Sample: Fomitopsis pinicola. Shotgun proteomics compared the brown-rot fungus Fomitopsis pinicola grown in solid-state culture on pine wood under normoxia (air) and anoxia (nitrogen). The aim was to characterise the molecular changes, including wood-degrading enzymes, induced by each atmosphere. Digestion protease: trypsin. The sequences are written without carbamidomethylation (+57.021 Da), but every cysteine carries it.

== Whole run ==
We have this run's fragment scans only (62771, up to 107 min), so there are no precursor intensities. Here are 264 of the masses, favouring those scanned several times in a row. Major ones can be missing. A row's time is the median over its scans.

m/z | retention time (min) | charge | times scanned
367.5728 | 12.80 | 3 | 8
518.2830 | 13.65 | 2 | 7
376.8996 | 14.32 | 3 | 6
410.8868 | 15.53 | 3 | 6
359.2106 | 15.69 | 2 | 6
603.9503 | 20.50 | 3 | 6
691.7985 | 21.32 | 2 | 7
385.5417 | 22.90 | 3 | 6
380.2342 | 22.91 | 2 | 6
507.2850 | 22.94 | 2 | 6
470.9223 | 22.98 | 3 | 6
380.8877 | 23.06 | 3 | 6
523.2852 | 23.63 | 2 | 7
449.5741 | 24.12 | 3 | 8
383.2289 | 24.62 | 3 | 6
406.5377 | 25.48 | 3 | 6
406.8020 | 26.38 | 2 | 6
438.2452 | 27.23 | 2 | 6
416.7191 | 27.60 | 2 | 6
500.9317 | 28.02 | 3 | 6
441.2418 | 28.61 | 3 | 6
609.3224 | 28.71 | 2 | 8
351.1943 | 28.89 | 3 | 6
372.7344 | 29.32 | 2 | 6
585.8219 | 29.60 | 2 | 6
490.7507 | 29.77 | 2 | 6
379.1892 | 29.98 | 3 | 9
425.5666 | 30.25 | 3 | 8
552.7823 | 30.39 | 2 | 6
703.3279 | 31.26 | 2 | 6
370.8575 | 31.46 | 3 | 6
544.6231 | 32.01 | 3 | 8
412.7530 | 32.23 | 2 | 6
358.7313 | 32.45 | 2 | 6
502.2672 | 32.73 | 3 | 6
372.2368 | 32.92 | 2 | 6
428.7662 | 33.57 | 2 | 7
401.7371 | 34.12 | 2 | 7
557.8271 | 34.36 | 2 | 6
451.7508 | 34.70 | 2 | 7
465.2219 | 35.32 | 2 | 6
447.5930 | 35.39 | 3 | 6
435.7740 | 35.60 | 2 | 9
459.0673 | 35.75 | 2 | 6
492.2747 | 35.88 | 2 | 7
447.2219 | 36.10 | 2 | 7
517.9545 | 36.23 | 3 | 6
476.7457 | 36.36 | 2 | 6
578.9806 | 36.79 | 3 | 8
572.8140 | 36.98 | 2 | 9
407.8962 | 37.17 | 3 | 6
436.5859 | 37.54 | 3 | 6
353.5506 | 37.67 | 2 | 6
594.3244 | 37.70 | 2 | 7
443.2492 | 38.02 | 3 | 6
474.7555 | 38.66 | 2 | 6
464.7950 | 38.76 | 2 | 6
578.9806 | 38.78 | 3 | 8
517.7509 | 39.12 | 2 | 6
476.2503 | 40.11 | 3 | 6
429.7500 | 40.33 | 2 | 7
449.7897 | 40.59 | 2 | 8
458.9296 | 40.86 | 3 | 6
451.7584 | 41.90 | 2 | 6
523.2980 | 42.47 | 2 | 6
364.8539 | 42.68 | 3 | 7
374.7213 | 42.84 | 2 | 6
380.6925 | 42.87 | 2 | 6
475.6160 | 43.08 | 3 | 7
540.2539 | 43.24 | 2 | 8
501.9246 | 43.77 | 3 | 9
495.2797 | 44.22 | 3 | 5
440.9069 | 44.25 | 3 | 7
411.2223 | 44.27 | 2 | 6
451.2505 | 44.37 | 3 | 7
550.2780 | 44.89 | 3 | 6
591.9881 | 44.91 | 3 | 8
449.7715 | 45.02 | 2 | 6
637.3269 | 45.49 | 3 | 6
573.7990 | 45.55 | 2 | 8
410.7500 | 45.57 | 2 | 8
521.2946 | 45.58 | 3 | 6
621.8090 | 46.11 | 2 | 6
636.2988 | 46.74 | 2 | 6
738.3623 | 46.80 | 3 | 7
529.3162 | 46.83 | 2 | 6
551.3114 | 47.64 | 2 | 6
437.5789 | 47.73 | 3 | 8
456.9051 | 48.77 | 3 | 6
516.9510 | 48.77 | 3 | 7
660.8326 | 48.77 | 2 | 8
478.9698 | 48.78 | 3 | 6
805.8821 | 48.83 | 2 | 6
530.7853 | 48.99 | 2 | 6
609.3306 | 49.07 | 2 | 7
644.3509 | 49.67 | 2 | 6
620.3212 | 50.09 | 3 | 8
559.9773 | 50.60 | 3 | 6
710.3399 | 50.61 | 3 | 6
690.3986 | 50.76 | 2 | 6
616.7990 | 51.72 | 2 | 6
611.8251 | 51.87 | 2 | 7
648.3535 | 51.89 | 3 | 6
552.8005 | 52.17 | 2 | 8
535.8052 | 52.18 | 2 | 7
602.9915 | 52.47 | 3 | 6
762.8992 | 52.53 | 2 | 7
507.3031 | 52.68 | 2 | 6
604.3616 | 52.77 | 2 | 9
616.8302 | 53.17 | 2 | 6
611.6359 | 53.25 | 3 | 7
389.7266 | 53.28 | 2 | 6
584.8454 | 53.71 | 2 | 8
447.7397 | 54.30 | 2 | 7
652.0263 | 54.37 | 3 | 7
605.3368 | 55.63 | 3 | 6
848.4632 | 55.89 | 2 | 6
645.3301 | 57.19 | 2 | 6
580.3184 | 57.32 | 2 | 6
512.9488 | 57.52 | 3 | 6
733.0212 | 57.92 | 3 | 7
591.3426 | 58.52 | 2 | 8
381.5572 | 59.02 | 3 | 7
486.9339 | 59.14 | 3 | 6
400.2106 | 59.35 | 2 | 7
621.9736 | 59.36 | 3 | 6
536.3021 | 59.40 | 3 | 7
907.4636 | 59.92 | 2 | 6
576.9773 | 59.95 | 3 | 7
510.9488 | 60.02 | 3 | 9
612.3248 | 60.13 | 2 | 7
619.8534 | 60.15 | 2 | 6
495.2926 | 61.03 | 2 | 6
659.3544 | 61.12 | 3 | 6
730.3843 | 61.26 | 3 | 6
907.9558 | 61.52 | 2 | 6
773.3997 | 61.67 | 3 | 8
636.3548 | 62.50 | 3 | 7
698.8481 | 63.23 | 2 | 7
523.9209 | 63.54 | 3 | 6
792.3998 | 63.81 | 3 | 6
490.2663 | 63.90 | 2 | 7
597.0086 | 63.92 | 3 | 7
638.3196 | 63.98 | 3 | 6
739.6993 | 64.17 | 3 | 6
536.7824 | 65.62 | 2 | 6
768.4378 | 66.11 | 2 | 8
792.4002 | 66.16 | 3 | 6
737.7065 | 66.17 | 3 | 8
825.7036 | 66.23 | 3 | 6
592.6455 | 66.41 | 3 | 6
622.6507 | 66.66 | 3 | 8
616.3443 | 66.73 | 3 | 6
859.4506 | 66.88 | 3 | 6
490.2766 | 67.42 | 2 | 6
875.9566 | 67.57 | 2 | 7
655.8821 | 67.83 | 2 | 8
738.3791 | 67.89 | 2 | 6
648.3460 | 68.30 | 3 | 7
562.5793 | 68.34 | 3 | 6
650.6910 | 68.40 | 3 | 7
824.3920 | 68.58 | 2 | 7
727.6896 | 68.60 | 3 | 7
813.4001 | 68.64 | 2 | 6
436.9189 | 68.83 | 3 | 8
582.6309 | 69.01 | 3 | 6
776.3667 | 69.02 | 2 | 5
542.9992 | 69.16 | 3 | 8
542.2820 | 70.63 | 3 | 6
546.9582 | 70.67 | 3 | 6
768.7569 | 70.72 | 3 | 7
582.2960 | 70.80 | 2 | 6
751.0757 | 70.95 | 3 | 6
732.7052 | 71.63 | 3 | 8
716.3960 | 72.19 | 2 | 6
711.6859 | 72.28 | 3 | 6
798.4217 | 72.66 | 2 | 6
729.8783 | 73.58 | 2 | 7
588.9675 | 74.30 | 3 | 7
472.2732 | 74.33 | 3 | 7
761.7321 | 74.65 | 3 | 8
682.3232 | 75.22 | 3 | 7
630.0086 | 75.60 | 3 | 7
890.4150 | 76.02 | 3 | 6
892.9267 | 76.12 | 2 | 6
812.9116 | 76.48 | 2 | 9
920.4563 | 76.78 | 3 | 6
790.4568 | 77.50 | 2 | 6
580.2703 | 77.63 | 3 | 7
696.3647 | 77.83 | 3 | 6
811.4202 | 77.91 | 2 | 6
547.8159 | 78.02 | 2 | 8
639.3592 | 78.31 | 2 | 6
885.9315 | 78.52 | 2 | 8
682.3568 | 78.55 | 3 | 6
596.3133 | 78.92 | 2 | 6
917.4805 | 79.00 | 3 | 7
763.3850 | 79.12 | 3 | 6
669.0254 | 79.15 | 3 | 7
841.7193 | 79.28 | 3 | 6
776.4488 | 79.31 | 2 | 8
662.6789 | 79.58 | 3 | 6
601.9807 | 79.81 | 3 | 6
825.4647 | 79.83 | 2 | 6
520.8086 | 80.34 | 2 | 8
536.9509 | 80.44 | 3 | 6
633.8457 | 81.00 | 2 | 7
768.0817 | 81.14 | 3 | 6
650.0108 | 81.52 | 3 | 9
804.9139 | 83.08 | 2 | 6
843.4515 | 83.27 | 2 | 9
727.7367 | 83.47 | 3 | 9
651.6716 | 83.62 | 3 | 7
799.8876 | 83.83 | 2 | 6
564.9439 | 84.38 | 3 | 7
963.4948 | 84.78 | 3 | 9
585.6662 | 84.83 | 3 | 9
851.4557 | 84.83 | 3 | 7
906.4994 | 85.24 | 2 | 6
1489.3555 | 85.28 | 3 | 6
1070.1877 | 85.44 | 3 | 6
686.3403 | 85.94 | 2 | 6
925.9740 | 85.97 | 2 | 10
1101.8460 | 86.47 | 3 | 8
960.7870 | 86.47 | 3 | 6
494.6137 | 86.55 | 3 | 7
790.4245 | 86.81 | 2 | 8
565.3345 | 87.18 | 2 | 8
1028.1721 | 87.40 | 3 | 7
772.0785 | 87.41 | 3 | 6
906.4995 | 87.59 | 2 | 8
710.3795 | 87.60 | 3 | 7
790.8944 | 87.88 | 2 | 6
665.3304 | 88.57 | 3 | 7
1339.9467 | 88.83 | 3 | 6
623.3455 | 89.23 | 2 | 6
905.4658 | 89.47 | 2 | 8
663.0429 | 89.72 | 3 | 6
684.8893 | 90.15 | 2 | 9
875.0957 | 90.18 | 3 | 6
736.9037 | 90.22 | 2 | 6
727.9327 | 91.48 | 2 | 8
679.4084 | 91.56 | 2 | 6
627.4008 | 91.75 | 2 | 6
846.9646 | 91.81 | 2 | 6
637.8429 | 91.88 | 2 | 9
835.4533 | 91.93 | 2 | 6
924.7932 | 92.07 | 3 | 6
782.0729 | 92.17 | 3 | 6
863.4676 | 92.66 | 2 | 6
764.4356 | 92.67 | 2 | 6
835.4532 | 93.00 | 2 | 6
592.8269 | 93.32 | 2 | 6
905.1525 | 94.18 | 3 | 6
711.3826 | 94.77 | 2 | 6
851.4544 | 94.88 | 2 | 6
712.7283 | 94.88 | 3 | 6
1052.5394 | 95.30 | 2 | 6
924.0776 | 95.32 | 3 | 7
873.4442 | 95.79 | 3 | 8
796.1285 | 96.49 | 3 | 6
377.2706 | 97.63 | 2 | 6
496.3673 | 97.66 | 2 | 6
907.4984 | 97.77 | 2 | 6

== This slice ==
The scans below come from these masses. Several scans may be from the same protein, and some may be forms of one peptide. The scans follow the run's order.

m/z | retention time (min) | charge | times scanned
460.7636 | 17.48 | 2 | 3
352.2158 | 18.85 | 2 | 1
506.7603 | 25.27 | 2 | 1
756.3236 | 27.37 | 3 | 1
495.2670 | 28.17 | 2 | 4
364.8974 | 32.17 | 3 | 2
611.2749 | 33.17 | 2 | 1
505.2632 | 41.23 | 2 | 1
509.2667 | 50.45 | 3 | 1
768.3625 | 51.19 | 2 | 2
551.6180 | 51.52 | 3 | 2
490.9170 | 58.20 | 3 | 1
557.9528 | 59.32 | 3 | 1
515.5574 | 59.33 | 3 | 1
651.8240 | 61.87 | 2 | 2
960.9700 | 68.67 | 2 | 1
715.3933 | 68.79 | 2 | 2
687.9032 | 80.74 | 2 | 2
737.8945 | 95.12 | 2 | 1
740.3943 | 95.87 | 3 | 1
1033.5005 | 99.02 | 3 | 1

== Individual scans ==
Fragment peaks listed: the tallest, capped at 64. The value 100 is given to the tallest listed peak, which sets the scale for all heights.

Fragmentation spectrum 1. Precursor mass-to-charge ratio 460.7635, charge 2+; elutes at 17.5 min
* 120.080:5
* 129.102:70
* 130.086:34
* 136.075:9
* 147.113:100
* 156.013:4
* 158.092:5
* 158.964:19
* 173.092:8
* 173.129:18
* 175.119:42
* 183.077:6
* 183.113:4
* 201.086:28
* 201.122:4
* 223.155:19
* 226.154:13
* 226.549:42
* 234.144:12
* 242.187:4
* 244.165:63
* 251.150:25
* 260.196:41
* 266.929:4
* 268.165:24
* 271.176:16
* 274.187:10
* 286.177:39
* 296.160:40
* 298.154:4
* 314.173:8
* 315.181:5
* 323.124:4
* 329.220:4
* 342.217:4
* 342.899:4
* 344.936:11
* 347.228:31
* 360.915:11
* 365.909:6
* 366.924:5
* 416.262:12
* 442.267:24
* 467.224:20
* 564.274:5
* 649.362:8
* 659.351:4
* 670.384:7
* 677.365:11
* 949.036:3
Best hit: HLSEPIPK
Estimated probability: 0.98
Protein: SMP-30/Gluconolactonase/LRE-like region domain-containing protein (FOMPIDRAFT_50998, S8EFR9, Fomitopsis schrenkii)
Assignments: 147.113 is y1, 129.102 is y1-H2O, 244.165 is y2, 130.086 is y1-NH3, 251.150 is b2, 467.224 is b4, 223.155 is a2, 226.154 is y2-H2O, 677.365 is b6, 649.362 is a6, 670.384 is y6, 564.274 is b5, 659.351 is b6-H2O

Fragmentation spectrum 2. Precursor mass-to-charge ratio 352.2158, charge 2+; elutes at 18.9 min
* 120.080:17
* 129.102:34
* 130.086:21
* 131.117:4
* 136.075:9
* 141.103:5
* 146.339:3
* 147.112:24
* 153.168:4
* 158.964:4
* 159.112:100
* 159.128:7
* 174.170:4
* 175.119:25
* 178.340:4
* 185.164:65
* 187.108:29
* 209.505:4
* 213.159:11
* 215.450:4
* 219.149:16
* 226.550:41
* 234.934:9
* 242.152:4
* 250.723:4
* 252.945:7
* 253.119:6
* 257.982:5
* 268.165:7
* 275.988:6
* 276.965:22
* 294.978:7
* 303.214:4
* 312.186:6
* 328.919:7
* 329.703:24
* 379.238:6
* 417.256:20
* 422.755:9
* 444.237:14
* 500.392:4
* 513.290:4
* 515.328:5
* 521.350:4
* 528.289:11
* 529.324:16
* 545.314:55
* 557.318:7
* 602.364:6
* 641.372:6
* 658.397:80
Best hit: none found

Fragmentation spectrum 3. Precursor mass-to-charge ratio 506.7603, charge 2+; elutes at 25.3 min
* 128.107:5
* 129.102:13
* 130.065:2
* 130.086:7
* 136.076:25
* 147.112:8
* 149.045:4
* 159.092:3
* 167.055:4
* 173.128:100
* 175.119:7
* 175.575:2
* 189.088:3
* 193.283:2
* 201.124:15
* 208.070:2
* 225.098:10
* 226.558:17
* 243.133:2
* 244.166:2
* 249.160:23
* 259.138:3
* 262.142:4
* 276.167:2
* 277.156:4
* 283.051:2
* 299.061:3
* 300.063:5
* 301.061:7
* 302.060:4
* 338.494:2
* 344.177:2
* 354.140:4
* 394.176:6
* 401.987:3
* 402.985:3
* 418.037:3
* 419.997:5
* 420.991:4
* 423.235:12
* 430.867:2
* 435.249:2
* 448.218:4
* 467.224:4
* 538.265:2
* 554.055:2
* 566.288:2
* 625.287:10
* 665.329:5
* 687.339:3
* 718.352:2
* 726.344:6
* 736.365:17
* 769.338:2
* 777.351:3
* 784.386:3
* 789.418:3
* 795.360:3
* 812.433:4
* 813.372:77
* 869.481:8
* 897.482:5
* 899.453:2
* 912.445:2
Best hit: YIAGTLCSK
Estimated probability: 0.95
Protein: SMP-30/Gluconolactonase/LRE-like region domain-containing protein (FOMPIDRAFT_50998, S8EFR9, Fomitopsis schrenkii)
Assignments: 136.076 is Y immonium, 249.160 is a2, 736.365 is y7, 129.102 is y1-H2O, 147.112 is y1, 130.086 is y1-NH3, 394.176 is y3, 665.329 is y6, 277.156 is b2, 718.352 is y7-H2O
Apparently also in the isolation window: TVSTSDFTR [z=2] - 175.119 is y1, 201.124 is b2, 276.167 is y2, 423.235 is y3, 538.265 is y4, 726.344 is y6, 813.372 is y7, 912.445 is y8

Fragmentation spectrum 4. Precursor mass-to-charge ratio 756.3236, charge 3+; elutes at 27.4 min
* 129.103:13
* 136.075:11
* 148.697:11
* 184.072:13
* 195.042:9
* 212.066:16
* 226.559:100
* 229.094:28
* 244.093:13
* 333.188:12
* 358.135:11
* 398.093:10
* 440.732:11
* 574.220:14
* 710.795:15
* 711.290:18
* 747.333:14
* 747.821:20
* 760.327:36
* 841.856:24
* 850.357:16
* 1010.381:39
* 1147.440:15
Best hit: NNDQLYVTTAHCGACGGDASR
Estimated probability: 0.90
Protein: SMP-30/Gluconolactonase/LRE-like region domain-containing protein (FOMPIDRAFT_50998, S8EFR9, Fomitopsis schrenkii)
Assignments: 1010.381 is y10, 760.327 is y15++, 229.094 is b2, 841.856 is y16++, 850.357 is y9, 212.066 is b2-NH3, 710.795 is y14++, 1147.440 is y11, 574.220 is y11++, 244.093 is internal DQ, 333.188 is y3, 136.075 is Y immonium, 358.135 is internal NDQ

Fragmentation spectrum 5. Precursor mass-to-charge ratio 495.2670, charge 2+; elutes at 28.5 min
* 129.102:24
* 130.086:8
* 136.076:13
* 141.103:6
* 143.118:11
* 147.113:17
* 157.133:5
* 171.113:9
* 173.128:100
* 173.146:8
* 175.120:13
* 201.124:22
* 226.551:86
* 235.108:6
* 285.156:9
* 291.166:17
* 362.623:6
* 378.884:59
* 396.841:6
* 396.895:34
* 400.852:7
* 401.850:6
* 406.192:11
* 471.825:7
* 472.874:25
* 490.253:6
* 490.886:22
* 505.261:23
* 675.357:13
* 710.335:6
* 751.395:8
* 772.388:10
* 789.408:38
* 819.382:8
Best hit: SLNGIVDGSK
Estimated probability: 0.99
Protein: isopentenyl-diphosphate Delta-isomerase (FOMPIDRAFT_1114318, S8EM01, Fomitopsis schrenkii)
Assignments: 173.128 is a2, 789.408 is y8, 129.102 is y1-H2O, 505.261 is y5, 201.124 is b2, 291.166 is y3, 147.113 is y1, 675.357 is y7, 406.192 is y4, 772.388 is y8-NH3, 285.156 is internal LNG, 130.086 is y1-NH3

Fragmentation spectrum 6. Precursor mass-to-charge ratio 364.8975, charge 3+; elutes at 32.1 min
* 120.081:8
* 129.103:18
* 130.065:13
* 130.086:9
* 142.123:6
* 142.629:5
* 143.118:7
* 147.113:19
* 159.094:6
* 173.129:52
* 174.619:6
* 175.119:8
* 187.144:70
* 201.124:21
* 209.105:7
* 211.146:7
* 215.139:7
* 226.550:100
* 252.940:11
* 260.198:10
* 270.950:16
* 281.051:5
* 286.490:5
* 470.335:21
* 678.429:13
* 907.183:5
Best hit: TITVAHPLLK
Estimated probability: 0.99
Protein: SMP-30/Gluconolactonase/LRE-like region domain-containing protein (FOMPIDRAFT_50998, S8EFR9, Fomitopsis schrenkii)
Assignments: 187.144 is y3++, 470.335 is y4, 147.113 is y1, 129.103 is y1-H2O, 678.429 is y6, 260.198 is y2, 130.086 is y1-NH3, 215.139 is b2

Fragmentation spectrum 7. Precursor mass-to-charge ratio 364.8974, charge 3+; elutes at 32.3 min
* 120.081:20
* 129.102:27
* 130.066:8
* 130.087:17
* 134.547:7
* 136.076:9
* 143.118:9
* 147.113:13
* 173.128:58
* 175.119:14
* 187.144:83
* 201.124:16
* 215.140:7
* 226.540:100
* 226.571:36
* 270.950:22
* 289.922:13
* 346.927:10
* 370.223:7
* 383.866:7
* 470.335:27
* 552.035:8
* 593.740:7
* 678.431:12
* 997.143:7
The same precursor as scan 6 and at about the same time. Recurring here: scan 6's b2, y1, y3++, y4 and y6.
Best hit: TITVAHPLLK
Estimated probability: 0.99
Protein: SMP-30/Gluconolactonase/LRE-like region domain-containing protein (FOMPIDRAFT_50998, S8EFR9, Fomitopsis schrenkii)
Assignments: 187.144 is y3++, 470.335 is y4, 129.102 is y1-H2O, 130.087 is y1-NH3, 147.113 is y1, 678.431 is y6, 215.140 is b2

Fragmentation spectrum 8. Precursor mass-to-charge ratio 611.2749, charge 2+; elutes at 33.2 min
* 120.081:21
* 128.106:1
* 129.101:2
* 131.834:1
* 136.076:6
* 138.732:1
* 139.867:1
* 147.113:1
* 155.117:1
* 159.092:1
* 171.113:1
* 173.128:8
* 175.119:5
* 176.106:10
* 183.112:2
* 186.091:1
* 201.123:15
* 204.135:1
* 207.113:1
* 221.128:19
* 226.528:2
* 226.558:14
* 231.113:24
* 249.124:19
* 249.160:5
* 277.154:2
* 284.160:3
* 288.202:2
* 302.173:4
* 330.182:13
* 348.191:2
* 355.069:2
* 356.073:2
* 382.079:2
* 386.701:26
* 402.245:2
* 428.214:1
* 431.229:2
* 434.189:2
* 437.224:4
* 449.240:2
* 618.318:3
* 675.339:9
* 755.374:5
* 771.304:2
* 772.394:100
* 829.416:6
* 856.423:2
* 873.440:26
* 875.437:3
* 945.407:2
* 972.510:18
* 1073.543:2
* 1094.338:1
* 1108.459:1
Best hit: IYAYNYDDGK
Estimated probability: 0.90
Protein: SMP-30/Gluconolactonase/LRE-like region domain-containing protein (FOMPIDRAFT_50998, S8EFR9, Fomitopsis schrenkii)
Assignments: 330.182 is b3-H2O, 136.076 is Y immonium, 249.160 is a2, 945.407 is y8, 277.154 is b2, 348.191 is b3, 129.101 is y1-H2O, 434.189 is y4, 1108.459 is y9, 147.113 is y1, 204.135 is y2
Apparently also in the isolation window: FTVTPGSEQVR [z=2] - 175.119 is y1, 249.124 is b2, 402.245 is y3, 449.240 is b4, 618.318 is y5, 675.339 is y6, 772.394 is y7, 873.440 is y8, 972.510 is y9

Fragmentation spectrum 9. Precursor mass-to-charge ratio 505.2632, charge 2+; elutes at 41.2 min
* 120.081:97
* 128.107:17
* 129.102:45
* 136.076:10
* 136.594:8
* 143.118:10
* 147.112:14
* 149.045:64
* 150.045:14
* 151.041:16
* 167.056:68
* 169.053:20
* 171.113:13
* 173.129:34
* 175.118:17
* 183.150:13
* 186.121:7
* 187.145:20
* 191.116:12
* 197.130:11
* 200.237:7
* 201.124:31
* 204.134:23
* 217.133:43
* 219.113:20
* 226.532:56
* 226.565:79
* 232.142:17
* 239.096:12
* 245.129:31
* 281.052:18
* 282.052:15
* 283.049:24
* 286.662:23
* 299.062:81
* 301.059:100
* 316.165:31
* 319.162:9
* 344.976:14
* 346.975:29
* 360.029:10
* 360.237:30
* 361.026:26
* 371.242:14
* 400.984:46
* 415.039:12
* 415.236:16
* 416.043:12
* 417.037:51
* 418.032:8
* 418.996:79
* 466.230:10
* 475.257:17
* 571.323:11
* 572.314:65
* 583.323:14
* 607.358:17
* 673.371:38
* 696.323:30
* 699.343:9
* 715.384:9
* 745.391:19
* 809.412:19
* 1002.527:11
Best hit: VTITEFDGK
Estimated probability: 0.99
Protein: DUF300-domain-containing protein (FOMPIDRAFT_1025649, S8DT37, Fomitopsis schrenkii)
Assignments: 120.081 is F immonium, 129.102 is y1-H2O, 173.129 is a2, 201.124 is b2, 696.323 is y6, 204.134 is y2, 809.412 is y7, 147.112 is y1, 466.230 is y4, 319.162 is y3

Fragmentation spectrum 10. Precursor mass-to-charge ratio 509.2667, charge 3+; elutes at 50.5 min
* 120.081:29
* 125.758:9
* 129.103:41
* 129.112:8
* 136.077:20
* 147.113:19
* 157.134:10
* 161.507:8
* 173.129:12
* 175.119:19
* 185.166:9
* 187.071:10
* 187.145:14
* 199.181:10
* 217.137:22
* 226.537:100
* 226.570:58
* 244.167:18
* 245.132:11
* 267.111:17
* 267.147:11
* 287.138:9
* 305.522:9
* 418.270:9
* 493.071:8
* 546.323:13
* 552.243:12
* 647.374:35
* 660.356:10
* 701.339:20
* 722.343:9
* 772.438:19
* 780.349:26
Best hit: EHLGDIDVTGAASLK
Estimated probability: 0.99
Protein: L-lactate dehydrogenase (cytochrome) (FOMPIDRAFT_84691, S8EJ16, Fomitopsis schrenkii)
Assignments: 129.103 is y1-H2O, 647.374 is y7, 780.349 is b7, 147.113 is y1, 267.111 is b2, 546.323 is y6, 552.243 is b5, 287.138 is internal GAAS, 418.270 is y4

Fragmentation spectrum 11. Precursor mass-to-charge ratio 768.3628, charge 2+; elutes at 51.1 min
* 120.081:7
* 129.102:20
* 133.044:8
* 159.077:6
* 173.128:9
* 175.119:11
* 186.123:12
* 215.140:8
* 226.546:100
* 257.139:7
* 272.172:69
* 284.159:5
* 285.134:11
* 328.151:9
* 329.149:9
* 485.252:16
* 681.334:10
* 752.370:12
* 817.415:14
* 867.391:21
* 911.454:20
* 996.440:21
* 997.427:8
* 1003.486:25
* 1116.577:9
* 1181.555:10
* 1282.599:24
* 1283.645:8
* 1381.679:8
Best hit: TGCTLGEGPLYDPR
Estimated probability: 0.90
Protein: SMP-30/Gluconolactonase/LRE-like region domain-containing protein (FOMPIDRAFT_50998, S8EFR9, Fomitopsis schrenkii)
Assignments: 272.172 is y2, 1003.486 is y9, 817.415 is y7, 175.119 is y1, 1116.577 is y10, 133.044 is C(cam) immonium, 159.077 is b2

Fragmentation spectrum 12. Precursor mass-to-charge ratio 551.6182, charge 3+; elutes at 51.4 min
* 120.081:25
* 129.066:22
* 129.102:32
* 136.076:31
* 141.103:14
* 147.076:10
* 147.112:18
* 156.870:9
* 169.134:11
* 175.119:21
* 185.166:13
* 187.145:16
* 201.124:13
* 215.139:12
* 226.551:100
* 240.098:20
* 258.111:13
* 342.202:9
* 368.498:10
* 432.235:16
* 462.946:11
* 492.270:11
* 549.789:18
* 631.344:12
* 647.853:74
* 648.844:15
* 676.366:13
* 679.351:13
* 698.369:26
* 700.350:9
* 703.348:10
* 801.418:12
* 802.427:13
Best hit: EQTPVDRFQYLTR
Estimated probability: 0.90
Protein: isopentenyl-diphosphate Delta-isomerase (FOMPIDRAFT_1114318, S8EM01, Fomitopsis schrenkii)
Assignments: 647.853 is y10++, 136.076 is Y immonium, 698.369 is y11++, 120.081 is F immonium, 175.119 is y1, 240.098 is b2-H2O, 549.789 is y8++, 432.235 is y10+++, 258.111 is b2, 492.270 is y7++

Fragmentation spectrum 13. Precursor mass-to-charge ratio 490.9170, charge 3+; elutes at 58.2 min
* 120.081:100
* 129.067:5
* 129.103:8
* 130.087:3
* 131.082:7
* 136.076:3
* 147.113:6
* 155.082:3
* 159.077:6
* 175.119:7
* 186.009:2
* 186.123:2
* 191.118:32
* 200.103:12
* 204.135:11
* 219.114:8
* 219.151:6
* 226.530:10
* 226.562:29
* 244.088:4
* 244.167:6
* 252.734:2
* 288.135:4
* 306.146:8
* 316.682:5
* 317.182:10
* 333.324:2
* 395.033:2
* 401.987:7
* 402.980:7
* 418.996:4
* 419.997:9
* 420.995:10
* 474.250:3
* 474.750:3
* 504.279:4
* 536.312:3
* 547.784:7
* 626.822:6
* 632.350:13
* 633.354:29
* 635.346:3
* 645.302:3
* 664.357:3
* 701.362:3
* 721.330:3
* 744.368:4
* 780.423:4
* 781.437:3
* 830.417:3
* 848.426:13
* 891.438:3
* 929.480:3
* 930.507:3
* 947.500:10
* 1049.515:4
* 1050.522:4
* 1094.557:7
Best hit: AFSAFVFRPEDGK
Estimated probability: 0.99
Protein: isopentenyl-diphosphate Delta-isomerase (FOMPIDRAFT_1114318, S8EM01, Fomitopsis schrenkii)
Assignments: 120.081 is F immonium, 191.118 is a2, 848.426 is y7, 204.135 is y2, 947.500 is y8, 129.103 is y1-H2O, 306.146 is b3, 219.114 is b2, 1094.557 is y9, 547.784 is y9++, 131.082 is internal SA-CO, 147.113 is y1, 159.077 is internal SA, 626.822 is y11++, 288.135 is b3-H2O, 130.087 is y1-NH3, 701.362 is y6, 474.750 is y8++ iso1, 929.480 is y8-H2O, 474.250 is y8++, 830.417 is y7-H2O, 186.123 is y2-H2O

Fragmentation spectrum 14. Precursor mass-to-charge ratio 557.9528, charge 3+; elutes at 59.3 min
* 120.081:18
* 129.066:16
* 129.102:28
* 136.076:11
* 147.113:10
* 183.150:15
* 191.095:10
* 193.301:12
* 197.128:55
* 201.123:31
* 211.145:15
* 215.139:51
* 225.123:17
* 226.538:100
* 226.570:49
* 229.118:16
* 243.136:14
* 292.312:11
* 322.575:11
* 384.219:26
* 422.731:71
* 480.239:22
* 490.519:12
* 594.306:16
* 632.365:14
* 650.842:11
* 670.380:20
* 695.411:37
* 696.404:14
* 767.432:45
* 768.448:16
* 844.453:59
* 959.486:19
Best hit: EIELDIDPDDKITR
Estimated probability: 0.90
Protein: Ubiquitin (DAEQUDRAFT_744791, A0A165R4K9, Daedalea quercina)
Assignments: 422.731 is y7++, 844.453 is y7, 215.139 is a2, 480.239 is y8++, 959.486 is y8, 225.123 is b2-H2O, 594.306 is y10++, 243.136 is b2, 632.365 is y5, 650.842 is y11++

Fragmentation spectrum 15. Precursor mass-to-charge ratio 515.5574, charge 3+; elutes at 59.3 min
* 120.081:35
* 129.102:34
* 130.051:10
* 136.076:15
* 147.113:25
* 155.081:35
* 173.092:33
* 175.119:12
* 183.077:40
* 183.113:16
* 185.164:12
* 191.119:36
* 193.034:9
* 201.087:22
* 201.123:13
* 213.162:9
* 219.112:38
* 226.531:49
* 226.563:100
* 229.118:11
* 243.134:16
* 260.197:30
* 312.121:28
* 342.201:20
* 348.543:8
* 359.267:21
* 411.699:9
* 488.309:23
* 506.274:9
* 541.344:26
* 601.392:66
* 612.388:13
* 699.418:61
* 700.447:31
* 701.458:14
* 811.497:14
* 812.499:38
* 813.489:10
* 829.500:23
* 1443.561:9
Best hit: no peptide assigned

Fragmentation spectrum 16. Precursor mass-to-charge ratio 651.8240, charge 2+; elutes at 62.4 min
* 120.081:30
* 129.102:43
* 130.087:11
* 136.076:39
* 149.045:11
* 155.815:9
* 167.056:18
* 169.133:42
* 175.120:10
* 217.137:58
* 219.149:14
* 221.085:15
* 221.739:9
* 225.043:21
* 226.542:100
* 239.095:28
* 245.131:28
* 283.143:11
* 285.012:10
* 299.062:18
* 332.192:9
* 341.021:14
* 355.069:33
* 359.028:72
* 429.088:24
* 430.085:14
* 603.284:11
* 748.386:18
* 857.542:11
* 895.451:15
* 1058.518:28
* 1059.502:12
Best hit: IMYFTDSLANK
Estimated probability: 0.90
Protein: SMP-30/Gluconolactonase/LRE-like region domain-containing protein (FOMPIDRAFT_50998, S8EFR9, Fomitopsis schrenkii)
Assignments: 217.137 is a2, 129.102 is y1-H2O, 136.076 is Y immonium, 120.081 is F immonium, 245.131 is b2, 1058.518 is y9, 748.386 is y7, 895.451 is y8, 130.087 is y1-NH3, 332.192 is y3

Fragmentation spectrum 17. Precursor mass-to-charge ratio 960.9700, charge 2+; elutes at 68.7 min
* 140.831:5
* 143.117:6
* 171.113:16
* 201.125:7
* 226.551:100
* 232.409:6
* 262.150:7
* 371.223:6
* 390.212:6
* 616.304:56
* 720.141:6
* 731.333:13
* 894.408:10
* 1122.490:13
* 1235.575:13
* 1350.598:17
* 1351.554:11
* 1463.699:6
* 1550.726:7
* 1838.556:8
Best hit: AVLSSIDLNNYDPEQSR
Estimated probability: 0.99
Protein: isopentenyl-diphosphate Delta-isomerase (FOMPIDRAFT_1114318, S8EM01, Fomitopsis schrenkii)
Assignments: 616.304 is y5, 1350.598 is y11, 171.113 is b2, 1235.575 is y10, 731.333 is y6, 1122.490 is y9, 894.408 is y7, 262.150 is y2, 201.125 is internal LS, 1550.726 is y13, 1463.699 is y12, 143.117 is a2, 371.223 is b4, 390.212 is y3

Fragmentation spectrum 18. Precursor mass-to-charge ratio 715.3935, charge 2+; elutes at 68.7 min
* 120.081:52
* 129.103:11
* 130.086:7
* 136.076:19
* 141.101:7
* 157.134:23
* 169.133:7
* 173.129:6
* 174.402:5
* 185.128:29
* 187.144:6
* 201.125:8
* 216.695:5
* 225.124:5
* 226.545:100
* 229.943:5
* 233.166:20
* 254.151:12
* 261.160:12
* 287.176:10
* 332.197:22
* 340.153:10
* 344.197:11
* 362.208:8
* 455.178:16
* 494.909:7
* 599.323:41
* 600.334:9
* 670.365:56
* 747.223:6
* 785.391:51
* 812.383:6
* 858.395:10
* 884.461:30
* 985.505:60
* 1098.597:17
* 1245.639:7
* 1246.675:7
Best hit: AIFLTVDAPVGGNR
Estimated probability: 0.99
Protein: L-lactate dehydrogenase (cytochrome) (FOMPIDRAFT_84691, S8EJ16, Fomitopsis schrenkii)
Assignments: 985.505 is y10, 670.365 is y7, 120.081 is F immonium, 785.391 is y8, 599.323 is y6, 884.461 is y9, 185.128 is b2, 157.134 is a2, 332.197 is b3, 233.166 is internal IF-CO, 1098.597 is y11, 261.160 is internal IF, 254.151 is internal PVG, 344.197 is internal FLT-H2O, 201.125 is internal TV, 362.208 is internal FLT, 1245.639 is y12, 173.129 is internal TV-CO

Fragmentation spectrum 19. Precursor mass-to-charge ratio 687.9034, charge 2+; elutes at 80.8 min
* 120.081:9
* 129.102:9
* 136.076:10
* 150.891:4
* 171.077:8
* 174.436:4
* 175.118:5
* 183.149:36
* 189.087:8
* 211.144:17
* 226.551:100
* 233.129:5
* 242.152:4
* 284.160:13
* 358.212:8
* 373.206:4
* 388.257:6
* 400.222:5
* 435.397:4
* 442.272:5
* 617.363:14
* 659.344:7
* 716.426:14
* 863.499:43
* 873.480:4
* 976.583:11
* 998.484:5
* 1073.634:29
Best hit: STLPIFVSAAGLAK
Estimated probability: 0.99
Protein: L-lactate dehydrogenase (cytochrome) (FOMPIDRAFT_84691, S8EJ16, Fomitopsis schrenkii)
Assignments: 863.499 is y9, 183.149 is internal LP-CO, 1073.634 is y11, 211.144 is internal LP, 716.426 is y8, 617.363 is y7, 284.160 is b3-H2O, 976.583 is y10, 120.081 is F immonium, 129.102 is y1-H2O, 358.212 is internal PIF, 171.077 is b2-H2O, 189.087 is b2, 388.257 is y4, 442.272 is y5-NH3, 242.152 is internal AGL

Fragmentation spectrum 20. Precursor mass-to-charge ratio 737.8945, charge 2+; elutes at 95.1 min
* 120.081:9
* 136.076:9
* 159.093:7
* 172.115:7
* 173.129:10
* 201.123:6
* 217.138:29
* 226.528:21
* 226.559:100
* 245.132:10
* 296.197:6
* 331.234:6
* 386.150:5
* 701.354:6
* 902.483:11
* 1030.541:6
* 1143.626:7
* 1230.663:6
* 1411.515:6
Best hit: MLSLQDIEDVALK
Estimated probability: 0.90
Protein: L-lactate dehydrogenase (cytochrome) (FOMPIDRAFT_84691, S8EJ16, Fomitopsis schrenkii)
Assignments: 217.138 is a2, 902.483 is y8, 245.132 is b2, 1143.626 is y10, 1230.663 is y11, 1030.541 is y9, 331.234 is y3

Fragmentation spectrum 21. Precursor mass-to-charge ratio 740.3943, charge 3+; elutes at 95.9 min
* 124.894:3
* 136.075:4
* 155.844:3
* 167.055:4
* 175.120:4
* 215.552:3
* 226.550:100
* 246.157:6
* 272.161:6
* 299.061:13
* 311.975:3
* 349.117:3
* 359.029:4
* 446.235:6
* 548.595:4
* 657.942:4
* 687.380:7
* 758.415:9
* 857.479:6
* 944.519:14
Best hit: TGIIQMVSSASSLSVAQIAEAR
Estimated probability: 0.90
Protein: L-lactate dehydrogenase (cytochrome) (FOMPIDRAFT_84691, S8EJ16, Fomitopsis schrenkii)
Assignments: 944.519 is y9, 758.415 is y7, 687.380 is y6, 446.235 is y4, 857.479 is y8, 272.161 is b3, 246.157 is y2, 175.120 is y1

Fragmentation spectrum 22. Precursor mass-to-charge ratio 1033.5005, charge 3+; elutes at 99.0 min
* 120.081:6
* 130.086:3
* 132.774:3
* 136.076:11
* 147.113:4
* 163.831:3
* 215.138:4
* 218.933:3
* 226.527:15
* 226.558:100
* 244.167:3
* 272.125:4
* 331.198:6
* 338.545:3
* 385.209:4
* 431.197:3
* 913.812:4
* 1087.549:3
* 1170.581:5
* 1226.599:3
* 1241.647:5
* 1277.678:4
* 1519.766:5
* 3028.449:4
Best hit: EIIFDSGTSNAYFDPSIAEAIYSYISPK
Estimated probability: 0.60
Protein: Peptidase A1 domain-containing protein (FOMPIDRAFT_1122329, S8EB69, Fomitopsis schrenkii), if the peptide is right
Assignments: 136.076 is Y immonium, 331.198 is y3, 120.081 is F immonium, 1241.647 is y11, 272.125 is internal AEA, 385.209 is internal IAEA, 147.113 is y1, 215.138 is a2, 244.167 is y2, 130.086 is y1-NH3

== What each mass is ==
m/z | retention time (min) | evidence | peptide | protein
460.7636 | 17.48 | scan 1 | HLSEPIPK | SMP-30/Gluconolactonase/LRE-like region domain-containing protein (S8EFR9)
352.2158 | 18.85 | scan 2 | not assigned | -
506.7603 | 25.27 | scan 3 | YIAGTLCSK | SMP-30/Gluconolactonase/LRE-like region domain-containing protein (S8EFR9)
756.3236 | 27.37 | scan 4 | NNDQLYVTTAHCGACGGDASR | SMP-30/Gluconolactonase/LRE-like region domain-containing protein (S8EFR9)
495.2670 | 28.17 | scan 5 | SLNGIVDGSK | isopentenyl-diphosphate Delta-isomerase (S8EM01)
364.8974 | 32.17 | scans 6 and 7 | TITVAHPLLK | SMP-30/Gluconolactonase/LRE-like region domain-containing protein (S8EFR9)
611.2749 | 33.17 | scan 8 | IYAYNYDDGK | SMP-30/Gluconolactonase/LRE-like region domain-containing protein (S8EFR9)
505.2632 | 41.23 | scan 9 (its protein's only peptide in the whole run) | VTITEFDGK | DUF300-domain-containing protein (S8DT37) (rests on one peptide)
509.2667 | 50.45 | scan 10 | EHLGDIDVTGAASLK | L-lactate dehydrogenase (cytochrome) (S8EJ16)
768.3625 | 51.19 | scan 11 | TGCTLGEGPLYDPR | SMP-30/Gluconolactonase/LRE-like region domain-containing protein (S8EFR9)
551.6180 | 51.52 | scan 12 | EQTPVDRFQYLTR | isopentenyl-diphosphate Delta-isomerase (S8EM01)
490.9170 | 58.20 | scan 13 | AFSAFVFRPEDGK | isopentenyl-diphosphate Delta-isomerase (S8EM01)
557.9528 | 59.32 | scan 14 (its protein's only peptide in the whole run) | EIELDIDPDDKITR | Ubiquitin (A0A165R4K9) (rests on one peptide)
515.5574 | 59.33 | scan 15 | not assigned | -
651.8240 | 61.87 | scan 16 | IMYFTDSLANK | SMP-30/Gluconolactonase/LRE-like region domain-containing protein (S8EFR9)
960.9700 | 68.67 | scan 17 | AVLSSIDLNNYDPEQSR | isopentenyl-diphosphate Delta-isomerase (S8EM01)
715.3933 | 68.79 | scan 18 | AIFLTVDAPVGGNR | L-lactate dehydrogenase (cytochrome) (S8EJ16)
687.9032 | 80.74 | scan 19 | STLPIFVSAAGLAK | L-lactate dehydrogenase (cytochrome) (S8EJ16)
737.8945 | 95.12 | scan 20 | MLSLQDIEDVALK | L-lactate dehydrogenase (cytochrome) (S8EJ16)
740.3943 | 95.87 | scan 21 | TGIIQMVSSASSLSVAQIAEAR | L-lactate dehydrogenase (cytochrome) (S8EJ16)
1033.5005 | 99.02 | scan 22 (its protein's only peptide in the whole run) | EIIFDSGTSNAYFDPSIAEAIYSYISPK (uncertain) | Peptidase A1 domain-containing protein (S8EB69), if the peptide is right (rests on one peptide)

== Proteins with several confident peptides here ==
- Scans 1, 3, 4, 6, 7, 8, 11 and 16: 7 peptides of SMP-30/Gluconolactonase/LRE-like region domain-containing protein (FOMPIDRAFT_50998, S8EFR9, Fomitopsis schrenkii). These scans cover residues 7-30, 101-108, 127-135, 173-193 and 265-285 of its 315 residues.
- Scans 5, 12, 13 and 17: 4 peptides of isopentenyl-diphosphate Delta-isomerase (FOMPIDRAFT_1114318, S8EM01, Fomitopsis schrenkii). These scans cover residues 11-27, 65-77, 135-147 and 237-246 of its 251 residues.
- Scans 10, 18, 19, 20 and 21: 5 peptides of L-lactate dehydrogenase (cytochrome) (FOMPIDRAFT_84691, S8EJ16, Fomitopsis schrenkii). These scans cover residues 74-88, 116-128, 182-195, 212-233 and 267-280 of its 490 residues.